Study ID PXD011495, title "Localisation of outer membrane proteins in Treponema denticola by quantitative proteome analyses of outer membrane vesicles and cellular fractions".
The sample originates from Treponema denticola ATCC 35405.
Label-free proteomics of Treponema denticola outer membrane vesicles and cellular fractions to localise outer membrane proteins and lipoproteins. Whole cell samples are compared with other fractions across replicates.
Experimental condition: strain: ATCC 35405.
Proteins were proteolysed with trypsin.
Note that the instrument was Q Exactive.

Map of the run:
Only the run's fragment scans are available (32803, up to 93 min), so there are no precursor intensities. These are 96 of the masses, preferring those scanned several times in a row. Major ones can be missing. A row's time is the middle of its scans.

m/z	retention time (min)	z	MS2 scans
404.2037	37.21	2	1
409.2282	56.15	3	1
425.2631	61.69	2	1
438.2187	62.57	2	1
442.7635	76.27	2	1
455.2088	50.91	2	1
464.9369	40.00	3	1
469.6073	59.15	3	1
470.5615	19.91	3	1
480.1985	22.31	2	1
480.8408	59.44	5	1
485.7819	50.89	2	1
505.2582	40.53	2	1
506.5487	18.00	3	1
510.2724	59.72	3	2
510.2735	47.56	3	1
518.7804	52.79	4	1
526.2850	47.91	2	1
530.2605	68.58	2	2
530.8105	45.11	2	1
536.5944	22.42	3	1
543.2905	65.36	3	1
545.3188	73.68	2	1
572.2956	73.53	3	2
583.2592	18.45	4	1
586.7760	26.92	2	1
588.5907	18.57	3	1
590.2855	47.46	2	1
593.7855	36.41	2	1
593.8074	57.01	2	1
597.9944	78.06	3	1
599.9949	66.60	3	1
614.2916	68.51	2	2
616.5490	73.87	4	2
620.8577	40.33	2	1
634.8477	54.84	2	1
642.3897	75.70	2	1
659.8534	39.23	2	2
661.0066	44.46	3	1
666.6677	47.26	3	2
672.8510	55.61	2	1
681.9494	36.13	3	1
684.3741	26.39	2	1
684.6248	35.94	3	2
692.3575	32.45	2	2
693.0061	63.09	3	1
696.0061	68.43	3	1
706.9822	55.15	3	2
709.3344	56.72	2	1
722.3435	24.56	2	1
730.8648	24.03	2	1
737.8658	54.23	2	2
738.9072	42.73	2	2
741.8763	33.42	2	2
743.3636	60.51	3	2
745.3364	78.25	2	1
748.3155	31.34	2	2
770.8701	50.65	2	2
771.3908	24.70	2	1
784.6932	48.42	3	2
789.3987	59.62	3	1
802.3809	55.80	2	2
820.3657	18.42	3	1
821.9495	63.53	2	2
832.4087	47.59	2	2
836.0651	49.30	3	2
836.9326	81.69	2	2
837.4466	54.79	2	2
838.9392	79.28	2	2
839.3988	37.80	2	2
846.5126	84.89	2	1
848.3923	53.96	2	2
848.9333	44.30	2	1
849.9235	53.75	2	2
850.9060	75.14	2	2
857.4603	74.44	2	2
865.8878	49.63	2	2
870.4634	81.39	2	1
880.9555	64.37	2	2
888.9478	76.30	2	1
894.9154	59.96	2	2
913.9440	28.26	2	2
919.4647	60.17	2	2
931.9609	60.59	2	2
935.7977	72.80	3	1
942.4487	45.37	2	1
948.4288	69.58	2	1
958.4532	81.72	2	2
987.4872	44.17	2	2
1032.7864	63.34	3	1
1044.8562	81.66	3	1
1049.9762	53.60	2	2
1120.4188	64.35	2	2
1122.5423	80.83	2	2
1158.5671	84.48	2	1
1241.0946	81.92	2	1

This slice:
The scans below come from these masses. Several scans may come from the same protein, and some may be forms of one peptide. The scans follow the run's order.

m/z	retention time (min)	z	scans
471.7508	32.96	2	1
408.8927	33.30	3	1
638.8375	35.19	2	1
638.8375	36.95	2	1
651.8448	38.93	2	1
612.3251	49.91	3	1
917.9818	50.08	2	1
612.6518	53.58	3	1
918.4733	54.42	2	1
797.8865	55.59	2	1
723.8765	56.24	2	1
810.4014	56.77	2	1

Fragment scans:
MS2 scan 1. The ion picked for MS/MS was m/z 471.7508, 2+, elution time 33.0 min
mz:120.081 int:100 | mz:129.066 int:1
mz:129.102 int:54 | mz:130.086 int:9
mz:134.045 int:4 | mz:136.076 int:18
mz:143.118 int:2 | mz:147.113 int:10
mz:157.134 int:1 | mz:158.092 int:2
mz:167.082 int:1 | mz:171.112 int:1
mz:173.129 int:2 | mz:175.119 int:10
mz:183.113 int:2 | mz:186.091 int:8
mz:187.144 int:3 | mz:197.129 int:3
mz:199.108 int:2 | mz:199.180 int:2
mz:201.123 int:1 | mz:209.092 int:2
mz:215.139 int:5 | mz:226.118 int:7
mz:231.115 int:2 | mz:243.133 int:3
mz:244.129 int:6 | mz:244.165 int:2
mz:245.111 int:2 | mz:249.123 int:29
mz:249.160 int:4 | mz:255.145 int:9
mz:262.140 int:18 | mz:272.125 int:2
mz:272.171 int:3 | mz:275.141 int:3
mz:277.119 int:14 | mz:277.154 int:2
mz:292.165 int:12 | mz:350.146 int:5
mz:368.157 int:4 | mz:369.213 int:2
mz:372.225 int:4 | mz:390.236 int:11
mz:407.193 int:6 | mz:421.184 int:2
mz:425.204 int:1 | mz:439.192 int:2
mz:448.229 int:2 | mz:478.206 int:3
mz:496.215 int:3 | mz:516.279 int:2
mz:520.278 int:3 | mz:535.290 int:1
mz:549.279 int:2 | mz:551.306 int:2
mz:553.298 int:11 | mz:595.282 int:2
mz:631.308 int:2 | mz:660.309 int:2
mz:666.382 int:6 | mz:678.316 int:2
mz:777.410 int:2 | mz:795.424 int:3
Best match: FEIYKDK (confidence 0.95)
Ions assigned: F immonium 120.081 | y1-H2O 129.102 | a2 249.123 | y2 262.140 | Y immonium 136.076 | b2 277.119 | YK internal 292.165 | y4 553.298 | y3 390.236 | y1 147.113 | y1-NH3 130.086 | y5 666.382 | y2-H2O 244.129 | YKD internal 407.193 | EI-CO internal 215.139 | y3-H2O 372.225 | y6 795.424 | IYKD internal 520.278 | EI internal 243.133 | y4++ 277.154 | y6-H2O 777.410 | y2-NH3 245.111 | y4-H2O 535.290

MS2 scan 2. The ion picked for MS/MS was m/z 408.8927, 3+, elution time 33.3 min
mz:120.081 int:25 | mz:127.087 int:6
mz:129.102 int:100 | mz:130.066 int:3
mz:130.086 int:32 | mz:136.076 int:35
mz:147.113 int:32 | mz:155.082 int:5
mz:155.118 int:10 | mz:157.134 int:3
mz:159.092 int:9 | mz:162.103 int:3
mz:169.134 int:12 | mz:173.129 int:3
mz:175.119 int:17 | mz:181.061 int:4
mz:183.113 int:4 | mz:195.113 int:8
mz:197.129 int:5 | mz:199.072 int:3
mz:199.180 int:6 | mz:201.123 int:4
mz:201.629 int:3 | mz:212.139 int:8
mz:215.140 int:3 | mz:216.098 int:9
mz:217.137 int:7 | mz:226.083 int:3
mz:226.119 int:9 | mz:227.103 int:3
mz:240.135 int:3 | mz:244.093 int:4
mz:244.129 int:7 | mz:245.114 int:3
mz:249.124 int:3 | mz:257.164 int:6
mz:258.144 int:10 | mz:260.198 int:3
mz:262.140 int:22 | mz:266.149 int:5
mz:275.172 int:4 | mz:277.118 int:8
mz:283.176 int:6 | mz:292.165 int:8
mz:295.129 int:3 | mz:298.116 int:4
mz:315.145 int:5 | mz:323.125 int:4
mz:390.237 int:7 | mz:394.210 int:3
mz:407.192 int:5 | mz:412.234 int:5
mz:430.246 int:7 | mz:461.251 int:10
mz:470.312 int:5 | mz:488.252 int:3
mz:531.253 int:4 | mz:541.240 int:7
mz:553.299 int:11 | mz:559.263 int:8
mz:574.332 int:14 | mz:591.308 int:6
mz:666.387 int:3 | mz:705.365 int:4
Compared with scan 1, this peptide measures about 282.17 Da heavier. Shared peaks include that scan's y1, y2, y3, y4 and y5.
Best match: (+26.02)-AGKFEIYKDK (confidence 0.85); alternatively none of these (confidence 0.15)
Ions assigned: y1-H2O 129.102 | Y immonium 136.076 | y1 147.113 | y1-NH3 130.086 | F immonium 120.081 | y2 262.140 | y4 553.299 | y2-H2O 244.129 | b4 430.246 | y3 390.237 | b3 283.176 | a2 127.087 | b4-H2O 412.234 | YKD internal 407.192 | b2 155.082 | b3-NH3 266.149 | y5 666.387 | y2-NH3 245.114

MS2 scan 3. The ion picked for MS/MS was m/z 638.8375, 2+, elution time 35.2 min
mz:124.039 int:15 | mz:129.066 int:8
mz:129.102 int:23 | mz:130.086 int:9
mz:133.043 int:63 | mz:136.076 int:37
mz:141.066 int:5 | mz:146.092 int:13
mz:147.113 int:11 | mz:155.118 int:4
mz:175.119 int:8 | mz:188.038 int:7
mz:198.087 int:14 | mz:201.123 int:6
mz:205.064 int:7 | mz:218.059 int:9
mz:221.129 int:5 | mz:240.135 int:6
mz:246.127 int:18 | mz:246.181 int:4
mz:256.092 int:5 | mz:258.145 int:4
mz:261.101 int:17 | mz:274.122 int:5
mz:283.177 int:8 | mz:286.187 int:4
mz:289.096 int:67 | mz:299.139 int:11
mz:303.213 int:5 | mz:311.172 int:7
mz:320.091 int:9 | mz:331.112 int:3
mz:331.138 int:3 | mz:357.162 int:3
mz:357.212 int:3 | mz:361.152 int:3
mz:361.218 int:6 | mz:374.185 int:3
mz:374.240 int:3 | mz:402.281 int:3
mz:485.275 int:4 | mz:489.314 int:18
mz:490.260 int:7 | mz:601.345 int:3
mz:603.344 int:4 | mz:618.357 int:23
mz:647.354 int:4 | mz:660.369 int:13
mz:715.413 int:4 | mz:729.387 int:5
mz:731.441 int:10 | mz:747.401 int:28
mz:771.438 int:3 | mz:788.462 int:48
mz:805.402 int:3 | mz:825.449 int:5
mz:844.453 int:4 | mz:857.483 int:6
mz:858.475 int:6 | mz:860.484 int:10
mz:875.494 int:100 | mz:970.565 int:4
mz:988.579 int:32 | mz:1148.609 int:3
Best match: AGC(+57.02)LSGIESVRK (confidence 0.99)
Ions assigned: y8 875.494 | b3 289.096 | C(cam) immonium 133.043 | y7 788.462 | y9 988.579 | y1-H2O 129.102 | y5 618.357 | y4 489.314 | C(+57.02)L-CO internal 246.127 | a3 261.101 | y1 147.113 | y6 731.441 | GC(+57.02) internal 218.059 | y1-NH3 130.086 | b2 129.066 | LS internal 201.123 | y8-NH3 858.475 | LSG-H2O internal 240.135 | y8-H2O 857.483 | C(+57.02)L internal 274.122 | y2 303.213 | y2-NH3 286.187 | LSG internal 258.145 | y9-H2O 970.565 | C(+57.02)LS internal 361.152 | y7-NH3 771.438 | y3 402.281 | y10 1148.609

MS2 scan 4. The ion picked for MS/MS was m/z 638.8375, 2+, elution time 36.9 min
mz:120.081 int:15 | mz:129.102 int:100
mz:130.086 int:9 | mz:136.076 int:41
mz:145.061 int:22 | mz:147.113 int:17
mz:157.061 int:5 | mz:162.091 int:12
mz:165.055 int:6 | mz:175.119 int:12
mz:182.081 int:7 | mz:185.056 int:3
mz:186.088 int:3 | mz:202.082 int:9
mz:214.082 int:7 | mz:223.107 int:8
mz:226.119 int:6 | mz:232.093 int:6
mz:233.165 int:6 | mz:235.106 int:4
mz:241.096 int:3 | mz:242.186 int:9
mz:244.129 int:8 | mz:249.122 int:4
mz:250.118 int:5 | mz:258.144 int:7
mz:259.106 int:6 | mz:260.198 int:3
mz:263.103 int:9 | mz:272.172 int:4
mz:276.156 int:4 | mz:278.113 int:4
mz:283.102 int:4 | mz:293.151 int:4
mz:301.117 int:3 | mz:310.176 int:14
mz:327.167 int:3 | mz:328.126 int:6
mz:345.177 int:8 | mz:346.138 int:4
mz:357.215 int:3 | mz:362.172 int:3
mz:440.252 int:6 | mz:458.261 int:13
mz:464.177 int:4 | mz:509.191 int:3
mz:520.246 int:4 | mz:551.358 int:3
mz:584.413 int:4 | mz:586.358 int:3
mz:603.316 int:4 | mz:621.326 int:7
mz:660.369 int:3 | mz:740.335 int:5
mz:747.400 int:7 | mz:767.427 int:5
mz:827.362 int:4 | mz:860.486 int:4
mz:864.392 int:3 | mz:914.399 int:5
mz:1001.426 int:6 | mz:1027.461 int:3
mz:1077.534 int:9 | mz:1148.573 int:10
Best match: KAGC(+57.02)LSGIESVR (confidence 0.90)
Ions assigned: y1 175.119 | y11 1148.573 | y10 1077.534 | y7 747.400 | y8 860.486 | y6 660.369

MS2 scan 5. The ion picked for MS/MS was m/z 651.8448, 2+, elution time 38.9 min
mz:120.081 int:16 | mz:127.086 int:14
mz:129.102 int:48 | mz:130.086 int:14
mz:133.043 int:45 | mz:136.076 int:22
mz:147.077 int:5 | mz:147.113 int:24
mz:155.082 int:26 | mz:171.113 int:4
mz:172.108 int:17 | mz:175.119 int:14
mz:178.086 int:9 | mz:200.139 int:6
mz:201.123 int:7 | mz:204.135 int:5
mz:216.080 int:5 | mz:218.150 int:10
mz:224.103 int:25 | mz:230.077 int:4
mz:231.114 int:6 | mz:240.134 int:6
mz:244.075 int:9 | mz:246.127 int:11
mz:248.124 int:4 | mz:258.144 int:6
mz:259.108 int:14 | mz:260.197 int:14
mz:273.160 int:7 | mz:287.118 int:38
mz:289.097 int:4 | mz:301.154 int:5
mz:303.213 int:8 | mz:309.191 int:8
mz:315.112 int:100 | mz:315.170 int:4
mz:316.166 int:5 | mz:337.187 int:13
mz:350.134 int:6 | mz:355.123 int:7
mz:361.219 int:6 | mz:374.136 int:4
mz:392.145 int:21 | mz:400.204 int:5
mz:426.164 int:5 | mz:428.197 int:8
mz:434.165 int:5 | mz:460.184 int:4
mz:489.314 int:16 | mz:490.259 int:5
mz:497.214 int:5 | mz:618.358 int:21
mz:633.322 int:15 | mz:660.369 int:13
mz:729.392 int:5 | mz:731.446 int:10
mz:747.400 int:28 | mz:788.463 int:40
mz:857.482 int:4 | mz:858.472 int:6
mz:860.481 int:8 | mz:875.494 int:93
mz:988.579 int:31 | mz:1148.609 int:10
Against scan 3, this peptide measures about 26.01 Da heavier. Shared peaks include that scan's y2, y4, y5, y6, y7, y8, y9 and y10. Moved by the same mass: that scan's b2 to 155.082, b3 to 315.112.
Best match: (+26.02)-AGC(+57.02)LSGIESVRK (confidence 0.85); alternatively none of these (confidence 0.15)
Ions assigned: b3 315.112 | y8 875.494 | y1-H2O 129.102 | C(cam) immonium 133.043 | y7 788.463 | a3 287.118 | y9 988.579 | b2 155.082 | y1 147.113 | y5 618.358 | y4 489.314 | y1-NH3 130.086 | a2 127.086 | y10 1148.609 | y6 731.446 | b4 428.197 | y2 303.213 | LS internal 201.123 | y8-NH3 858.472 | LSG-H2O internal 240.134 | LSG internal 258.144 | b5-H2O 497.214 | a4 400.204 | GI internal 171.113 | y8-H2O 857.482

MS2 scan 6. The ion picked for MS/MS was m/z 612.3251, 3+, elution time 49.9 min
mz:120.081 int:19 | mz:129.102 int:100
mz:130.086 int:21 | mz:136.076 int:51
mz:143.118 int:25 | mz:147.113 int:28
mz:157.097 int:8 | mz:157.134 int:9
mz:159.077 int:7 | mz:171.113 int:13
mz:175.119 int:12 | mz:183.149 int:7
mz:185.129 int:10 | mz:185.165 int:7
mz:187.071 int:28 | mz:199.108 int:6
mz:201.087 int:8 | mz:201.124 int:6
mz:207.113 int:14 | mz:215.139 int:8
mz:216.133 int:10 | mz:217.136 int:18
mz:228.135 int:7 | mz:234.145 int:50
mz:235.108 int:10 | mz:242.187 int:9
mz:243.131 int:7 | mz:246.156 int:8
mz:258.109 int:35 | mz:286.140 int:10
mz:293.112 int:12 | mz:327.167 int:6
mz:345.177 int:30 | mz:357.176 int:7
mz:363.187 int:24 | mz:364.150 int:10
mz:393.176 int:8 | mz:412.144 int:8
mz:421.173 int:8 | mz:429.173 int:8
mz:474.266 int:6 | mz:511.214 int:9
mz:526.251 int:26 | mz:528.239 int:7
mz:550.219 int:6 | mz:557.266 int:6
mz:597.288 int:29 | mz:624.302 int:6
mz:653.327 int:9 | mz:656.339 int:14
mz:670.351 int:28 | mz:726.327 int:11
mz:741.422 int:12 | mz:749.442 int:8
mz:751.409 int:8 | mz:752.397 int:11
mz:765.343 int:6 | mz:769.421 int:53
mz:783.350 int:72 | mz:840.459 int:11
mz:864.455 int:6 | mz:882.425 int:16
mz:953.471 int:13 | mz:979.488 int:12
Best match: LKAGNGEVIAVGEAYESK (confidence 0.99)
Ions assigned: y1-H2O 129.102 | y7 783.350 | b8 769.421 | Y immonium 136.076 | y2 234.145 | GEA internal 258.109 | y3-H2O 345.177 | y5 597.288 | y1 147.113 | GE internal 187.071 | b7 670.351 | y4 526.251 | AV-CO internal 143.118 | y3 363.187 | y1-NH3 130.086 | y8 882.425 | AY-CO internal 207.113 | AV internal 171.113 | YE internal 293.112 | a8 741.422 | y6 726.327 | b8-NH3 752.397 | AY internal 235.108 | IA internal 185.129 | GEV internal 286.140 | y2-H2O 216.133 | EAY internal 364.150 | b2 242.187 | b7-NH3 653.327 | IA-CO internal 157.134 | VG internal 157.097 | EA internal 201.087 | GEAY internal 421.173 | b8-H2O 751.409 | GE-CO internal 159.077 | AVGE internal 357.176 | AVG internal 228.135 | b7-NH3++ 327.167 | y7-H2O 765.343

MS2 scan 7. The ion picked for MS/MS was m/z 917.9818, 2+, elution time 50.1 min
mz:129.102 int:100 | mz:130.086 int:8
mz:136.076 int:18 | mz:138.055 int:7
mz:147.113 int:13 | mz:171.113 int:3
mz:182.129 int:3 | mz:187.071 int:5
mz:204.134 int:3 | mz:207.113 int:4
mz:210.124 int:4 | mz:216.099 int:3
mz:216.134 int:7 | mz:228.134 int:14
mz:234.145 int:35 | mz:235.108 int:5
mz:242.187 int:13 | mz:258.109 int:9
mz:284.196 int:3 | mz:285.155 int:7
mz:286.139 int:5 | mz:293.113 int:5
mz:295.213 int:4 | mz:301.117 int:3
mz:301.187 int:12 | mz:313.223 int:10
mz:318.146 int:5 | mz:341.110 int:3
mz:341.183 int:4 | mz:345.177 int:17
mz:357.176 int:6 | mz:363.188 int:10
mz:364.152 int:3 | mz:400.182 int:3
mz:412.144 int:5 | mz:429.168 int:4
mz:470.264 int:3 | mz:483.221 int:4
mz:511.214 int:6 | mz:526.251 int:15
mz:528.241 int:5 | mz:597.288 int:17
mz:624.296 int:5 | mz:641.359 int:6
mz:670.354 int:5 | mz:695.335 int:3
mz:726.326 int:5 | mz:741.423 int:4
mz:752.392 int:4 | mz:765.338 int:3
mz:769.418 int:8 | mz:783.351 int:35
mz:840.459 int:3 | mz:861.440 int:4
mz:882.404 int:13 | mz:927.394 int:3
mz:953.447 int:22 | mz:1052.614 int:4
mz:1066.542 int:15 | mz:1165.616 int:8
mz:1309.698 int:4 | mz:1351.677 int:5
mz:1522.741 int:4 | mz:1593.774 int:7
Same neutral mass as scan 6, in a different charge state and at about the same time. Recurring here: scan 6's b8, y1, y2, y3, y4, y5, y6 and y7.
Best match: LKAGNGEVIAVGEAYESK (confidence 0.99)
Ions assigned: y1-H2O 129.102 | y2 234.145 | y7 783.351 | Y immonium 136.076 | y3-H2O 345.177 | y5 597.288 | y4 526.251 | y10 1066.542 | AVG internal 228.134 | b2 242.187 | y1 147.113 | y3 363.188 | b3 313.223 | GEA internal 258.109 | y11 1165.616 | b8 769.418 | y1-NH3 130.086 | y16 1593.774 | y2-H2O 216.134 | AVGE internal 357.176 | YE internal 293.113 | y6 726.326 | GEV internal 286.139 | b7 670.354 | AY internal 235.108 | y13 1351.677 | GE internal 187.071 | b11 1052.614 | b3-H2O 295.213 | AY-CO internal 207.113 | y15 1522.741 | b8-NH3 752.392 | y17++ 861.440 | b14 1309.698 | a8 741.423 | y7-H2O 765.338 | AV internal 171.113 | EAY internal 364.152 | NGEV internal 400.182 | VIA internal 284.196 | NGE internal 301.117

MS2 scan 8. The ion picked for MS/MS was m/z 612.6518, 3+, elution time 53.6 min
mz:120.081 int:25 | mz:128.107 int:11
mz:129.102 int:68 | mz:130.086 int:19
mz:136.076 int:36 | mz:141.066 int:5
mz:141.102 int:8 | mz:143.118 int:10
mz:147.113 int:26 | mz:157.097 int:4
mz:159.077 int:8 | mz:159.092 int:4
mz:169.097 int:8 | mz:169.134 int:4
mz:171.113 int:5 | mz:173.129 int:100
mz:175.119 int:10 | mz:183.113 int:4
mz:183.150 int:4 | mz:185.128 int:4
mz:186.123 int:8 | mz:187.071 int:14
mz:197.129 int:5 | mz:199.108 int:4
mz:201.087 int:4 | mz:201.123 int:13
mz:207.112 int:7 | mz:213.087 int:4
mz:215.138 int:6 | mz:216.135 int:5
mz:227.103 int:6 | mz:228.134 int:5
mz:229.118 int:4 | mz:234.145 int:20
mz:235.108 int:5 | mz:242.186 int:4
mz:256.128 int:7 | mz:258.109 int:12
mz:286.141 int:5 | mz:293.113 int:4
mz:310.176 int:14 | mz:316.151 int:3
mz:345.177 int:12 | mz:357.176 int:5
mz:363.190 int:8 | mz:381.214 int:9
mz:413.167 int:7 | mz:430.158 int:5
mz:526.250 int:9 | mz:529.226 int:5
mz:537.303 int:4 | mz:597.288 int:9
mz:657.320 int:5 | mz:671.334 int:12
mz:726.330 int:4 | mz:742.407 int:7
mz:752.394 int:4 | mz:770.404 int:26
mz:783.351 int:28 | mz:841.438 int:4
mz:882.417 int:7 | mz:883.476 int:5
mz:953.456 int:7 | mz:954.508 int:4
Compared with scan 6, this peptide measures about 0.98 Da heavier. Recurring here: scan 6's y1, y2, y3, y4, y5, y6, y7 and y8. Moved by the same mass: that scan's b7 to 671.334, b8 to 770.404.
Best match: LKAGN(+0.98)GEVIAVGEAYESK (confidence 0.90)
Ions assigned: y1-H2O 129.102 | Y immonium 136.076 | y7 783.351 | y1 147.113 | b8 770.404 | y2 234.145 | y1-NH3 130.086 | y3-H2O 345.177 | b7 671.334 | GEA internal 258.109 | y5 597.288 | y4 526.250 | y3 363.190 | y8 882.417 | a8 742.407 | y9 953.456 | AVG internal 228.134 | GEV internal 286.141 | y2-H2O 216.135 | AVGE internal 357.176 | b2 242.186 | y6 726.330 | b8-H2O 752.394

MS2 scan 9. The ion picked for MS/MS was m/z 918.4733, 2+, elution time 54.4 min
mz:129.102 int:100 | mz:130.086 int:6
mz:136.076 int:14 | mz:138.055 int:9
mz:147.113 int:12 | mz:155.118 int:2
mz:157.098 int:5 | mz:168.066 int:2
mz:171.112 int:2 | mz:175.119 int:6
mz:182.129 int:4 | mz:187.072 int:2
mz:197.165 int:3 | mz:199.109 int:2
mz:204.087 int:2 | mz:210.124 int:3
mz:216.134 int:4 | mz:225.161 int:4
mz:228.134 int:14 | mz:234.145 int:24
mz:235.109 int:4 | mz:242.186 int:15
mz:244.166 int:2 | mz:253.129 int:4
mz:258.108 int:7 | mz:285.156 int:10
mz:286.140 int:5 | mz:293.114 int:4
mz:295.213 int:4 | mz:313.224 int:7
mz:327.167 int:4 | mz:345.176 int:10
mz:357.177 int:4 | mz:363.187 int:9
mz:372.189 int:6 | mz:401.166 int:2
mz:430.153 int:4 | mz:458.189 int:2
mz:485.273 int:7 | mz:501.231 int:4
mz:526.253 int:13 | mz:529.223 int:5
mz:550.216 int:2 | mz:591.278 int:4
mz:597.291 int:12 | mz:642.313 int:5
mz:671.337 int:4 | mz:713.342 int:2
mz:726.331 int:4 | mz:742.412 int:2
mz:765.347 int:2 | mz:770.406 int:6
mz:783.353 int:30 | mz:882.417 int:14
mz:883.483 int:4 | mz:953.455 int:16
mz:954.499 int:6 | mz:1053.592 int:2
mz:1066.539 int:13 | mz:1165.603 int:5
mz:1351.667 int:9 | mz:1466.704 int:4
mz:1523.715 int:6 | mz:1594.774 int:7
Same neutral mass as scan 8, in a different charge state. Recurring here: that scan's y2, y3, y4, y5, y6, y7, y8 and y9.
Best match: LKAGN(+0.98)GEVIAVGEAYESK (confidence 0.99)
Ions assigned: y1-H2O 129.102 | y7 783.353 | y2 234.145 | y9 953.455 | b2 242.186 | Y immonium 136.076 | y8 882.417 | AVG internal 228.134 | y10 1066.539 | y4 526.253 | y1 147.113 | y5 597.291 | y3-H2O 345.176 | y13 1351.667 | y3 363.187 | y16 1594.774 | GEA internal 258.108 | b3 313.224 | b5 485.273 | b8 770.406 | KAGN(+0.98) internal 372.189 | y15 1523.715 | y1-NH3 130.086 | y11 1165.603 | GEV internal 286.140 | VG internal 157.098 | AVGE internal 357.177 | y2-H2O 216.134 | y6 726.331 | AY internal 235.109 | b3-H2O 295.213 | b9 883.483 | b7 671.337 | y14 1466.704 | YE internal 293.114 | b2-NH3 225.161 | GE internal 187.072 | b11 1053.592 | N(+0.98)GEV internal 401.166 | a8 742.412 | AV internal 171.112 | y7-H2O 765.347

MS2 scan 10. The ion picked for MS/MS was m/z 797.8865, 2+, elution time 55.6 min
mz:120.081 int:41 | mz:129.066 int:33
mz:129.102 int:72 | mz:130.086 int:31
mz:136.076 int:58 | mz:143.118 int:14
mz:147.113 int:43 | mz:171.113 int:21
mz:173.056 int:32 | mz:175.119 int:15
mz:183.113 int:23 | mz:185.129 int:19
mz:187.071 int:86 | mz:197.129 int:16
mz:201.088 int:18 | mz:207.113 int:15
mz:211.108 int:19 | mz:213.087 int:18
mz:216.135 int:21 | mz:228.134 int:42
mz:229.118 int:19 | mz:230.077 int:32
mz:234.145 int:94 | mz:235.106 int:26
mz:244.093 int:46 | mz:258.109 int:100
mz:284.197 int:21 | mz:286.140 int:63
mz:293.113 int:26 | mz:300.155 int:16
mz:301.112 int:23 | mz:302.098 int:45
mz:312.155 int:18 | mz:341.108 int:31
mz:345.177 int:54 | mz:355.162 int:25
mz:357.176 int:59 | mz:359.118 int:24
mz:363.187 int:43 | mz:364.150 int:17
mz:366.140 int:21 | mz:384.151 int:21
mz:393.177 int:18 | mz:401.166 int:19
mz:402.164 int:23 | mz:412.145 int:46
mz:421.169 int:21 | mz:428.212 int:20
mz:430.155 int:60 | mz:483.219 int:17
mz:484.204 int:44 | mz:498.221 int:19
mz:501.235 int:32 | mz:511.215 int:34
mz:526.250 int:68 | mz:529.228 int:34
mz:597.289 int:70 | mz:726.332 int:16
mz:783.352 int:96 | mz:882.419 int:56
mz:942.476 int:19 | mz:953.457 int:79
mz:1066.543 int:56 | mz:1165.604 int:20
Compared with scan 9, the neutral mass is about 241.17 Da lighter. The peaks in common include scan 9's y4, y5, y6, y7, y8, y9, y10 and y11. Moved by the same mass: scan 9's b5 to 244.093 (b3 here), b7 to 430.155 (b5 here), b8 to 529.228 (b6 here).
Best match: AGN(+0.98)GEVIAVGEAYESK (confidence 0.98)
Ions assigned: GEA internal 258.109 | y7 783.352 | y2 234.145 | GE internal 187.071 | y9 953.457 | y1-H2O 129.102 | y5 597.289 | y4 526.250 | GEV internal 286.140 | b5 430.155 | AVGE internal 357.176 | Y immonium 136.076 | y10 1066.543 | y8 882.419 | y3-H2O 345.177 | b5-H2O 412.145 | b3 244.093 | N(+0.98)GE internal 302.098 | y3 363.187 | y1 147.113 | AVG internal 228.134 | b6 529.228 | b6-H2O 511.215 | b2 129.066 | GN(+0.98)G internal 230.077 | GN(+0.98) internal 173.056 | y1-NH3 130.086 | YE internal 293.113 | AY internal 235.106 | GN(+0.98)GE internal 359.118 | b4 301.112 | a5 402.164 | GEAY internal 421.169 | VIA internal 284.197 | y2-H2O 216.135 | AV internal 171.113 | y11 1165.604 | EV internal 229.118 | EV-H2O internal 211.108 | N(+0.98)GEV internal 401.166 | IA internal 185.129 | EA internal 201.088 | EAY internal 364.150 | y6 726.332 | AY-CO internal 207.113 | AV-CO internal 143.118

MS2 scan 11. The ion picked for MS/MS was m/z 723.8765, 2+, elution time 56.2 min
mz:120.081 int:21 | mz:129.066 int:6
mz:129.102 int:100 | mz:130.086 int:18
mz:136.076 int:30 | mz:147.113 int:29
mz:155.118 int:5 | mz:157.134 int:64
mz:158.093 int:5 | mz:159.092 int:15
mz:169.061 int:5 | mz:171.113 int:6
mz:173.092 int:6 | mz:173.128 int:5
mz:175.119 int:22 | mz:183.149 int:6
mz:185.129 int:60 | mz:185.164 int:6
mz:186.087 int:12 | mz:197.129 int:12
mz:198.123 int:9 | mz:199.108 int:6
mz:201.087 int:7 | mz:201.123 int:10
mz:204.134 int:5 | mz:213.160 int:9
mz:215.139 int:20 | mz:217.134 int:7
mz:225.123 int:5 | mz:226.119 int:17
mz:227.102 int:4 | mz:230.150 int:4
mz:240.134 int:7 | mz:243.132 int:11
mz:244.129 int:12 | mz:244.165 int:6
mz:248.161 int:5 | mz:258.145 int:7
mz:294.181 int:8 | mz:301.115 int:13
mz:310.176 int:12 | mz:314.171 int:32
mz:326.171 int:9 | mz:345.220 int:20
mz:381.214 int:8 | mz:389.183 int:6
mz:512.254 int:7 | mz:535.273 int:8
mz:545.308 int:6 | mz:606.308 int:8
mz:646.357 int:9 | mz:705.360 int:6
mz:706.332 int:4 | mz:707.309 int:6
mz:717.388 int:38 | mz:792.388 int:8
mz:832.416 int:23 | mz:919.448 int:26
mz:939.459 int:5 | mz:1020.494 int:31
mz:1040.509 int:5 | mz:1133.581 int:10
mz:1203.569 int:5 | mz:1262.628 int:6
Best match: no confident match

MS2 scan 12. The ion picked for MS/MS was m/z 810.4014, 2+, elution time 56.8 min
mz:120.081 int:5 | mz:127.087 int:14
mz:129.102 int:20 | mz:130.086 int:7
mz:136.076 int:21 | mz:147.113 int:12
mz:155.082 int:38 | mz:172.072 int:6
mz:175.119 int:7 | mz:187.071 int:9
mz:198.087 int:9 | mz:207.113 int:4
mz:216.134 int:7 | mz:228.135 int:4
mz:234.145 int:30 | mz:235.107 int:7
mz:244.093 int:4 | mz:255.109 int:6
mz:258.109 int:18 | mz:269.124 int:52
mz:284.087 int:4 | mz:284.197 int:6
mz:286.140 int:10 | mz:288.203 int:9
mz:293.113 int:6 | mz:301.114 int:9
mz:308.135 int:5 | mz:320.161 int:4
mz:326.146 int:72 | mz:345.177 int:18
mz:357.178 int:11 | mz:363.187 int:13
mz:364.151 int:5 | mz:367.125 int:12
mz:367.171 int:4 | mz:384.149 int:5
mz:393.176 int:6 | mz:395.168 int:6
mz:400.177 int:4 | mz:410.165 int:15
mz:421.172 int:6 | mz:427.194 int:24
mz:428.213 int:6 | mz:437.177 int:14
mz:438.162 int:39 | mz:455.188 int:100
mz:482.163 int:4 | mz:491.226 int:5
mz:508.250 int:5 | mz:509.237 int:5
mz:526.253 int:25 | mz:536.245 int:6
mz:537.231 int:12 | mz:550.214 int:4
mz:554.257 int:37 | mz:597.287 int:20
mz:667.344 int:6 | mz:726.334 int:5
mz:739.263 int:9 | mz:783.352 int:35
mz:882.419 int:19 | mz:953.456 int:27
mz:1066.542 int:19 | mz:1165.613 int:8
Relative to scan 10, this peptide measures about 25.03 Da heavier. The peaks in common include that scan's y4, y5, y6, y7, y8, y9, y10 and y11. Shifted by that mass: scan 10's b3 to 269.124, b4 to 326.146, b5 to 455.188, b6 to 554.257.
Best match: (+26.02)-AGNGEVIAVGEAYESK (confidence 0.85); alternatively none of these (confidence 0.15)
Ions assigned: b5 455.188 | b4 326.146 | b3 269.124 | b5-NH3 438.162 | b2 155.082 | b6 554.257 | y7 783.352 | y2 234.145 | y9 953.456 | y4 526.253 | a5 427.194 | Y immonium 136.076 | y5 597.287 | y1-H2O 129.102 | y10 1066.542 | y8 882.419 | GEA internal 258.109 | y3-H2O 345.177 | a2 127.087 | b5-H2O 437.177 | y3 363.187 | b6-NH3 537.231 | y1 147.113 | AVGE internal 357.178 | GEV internal 286.140 | GE internal 187.071 | NGE internal 301.114 | y11 1165.613 | y2-H2O 216.134 | AY internal 235.107 | y1-NH3 130.086 | b7 667.344 | YE internal 293.113 | GN internal 172.072 | b6-H2O 536.245 | GEAY internal 421.172 | VIA internal 284.197 | EAY internal 364.151 | y6 726.334 | b4-H2O 308.135 | AY-CO internal 207.113 | AVG internal 228.135

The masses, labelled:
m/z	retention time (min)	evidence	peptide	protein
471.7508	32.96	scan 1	FEIYKDK	TDE_0826
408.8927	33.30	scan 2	(+26.02)-AGKFEIYKDK	TDE_0826
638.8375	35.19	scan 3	AGC(+57.02)LSGIESVRK	TDE_0826
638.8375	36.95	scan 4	KAGC(+57.02)LSGIESVR	TDE_0826
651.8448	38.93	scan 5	(+26.02)-AGC(+57.02)LSGIESVRK	TDE_0826
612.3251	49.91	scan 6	LKAGNGEVIAVGEAYESK	TDE_0826
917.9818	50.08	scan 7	LKAGNGEVIAVGEAYESK	TDE_0826
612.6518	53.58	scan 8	LKAGN(+0.98)GEVIAVGEAYESK	TDE_0826
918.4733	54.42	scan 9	LKAGN(+0.98)GEVIAVGEAYESK	TDE_0826
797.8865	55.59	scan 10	AGN(+0.98)GEVIAVGEAYESK	TDE_0826
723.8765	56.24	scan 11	no label	-
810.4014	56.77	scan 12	(+26.02)-AGNGEVIAVGEAYESK	TDE_0826

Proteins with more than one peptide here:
- Scans 1, 2, 3, 4, 5, 6, 7, 8, 9, 10 and 12: 6 peptides of UPF0339 protein TDE_0826 (TDE_0826, Q73PH3). These scans cover residues 2-11 and 19-48 of its 58 residues.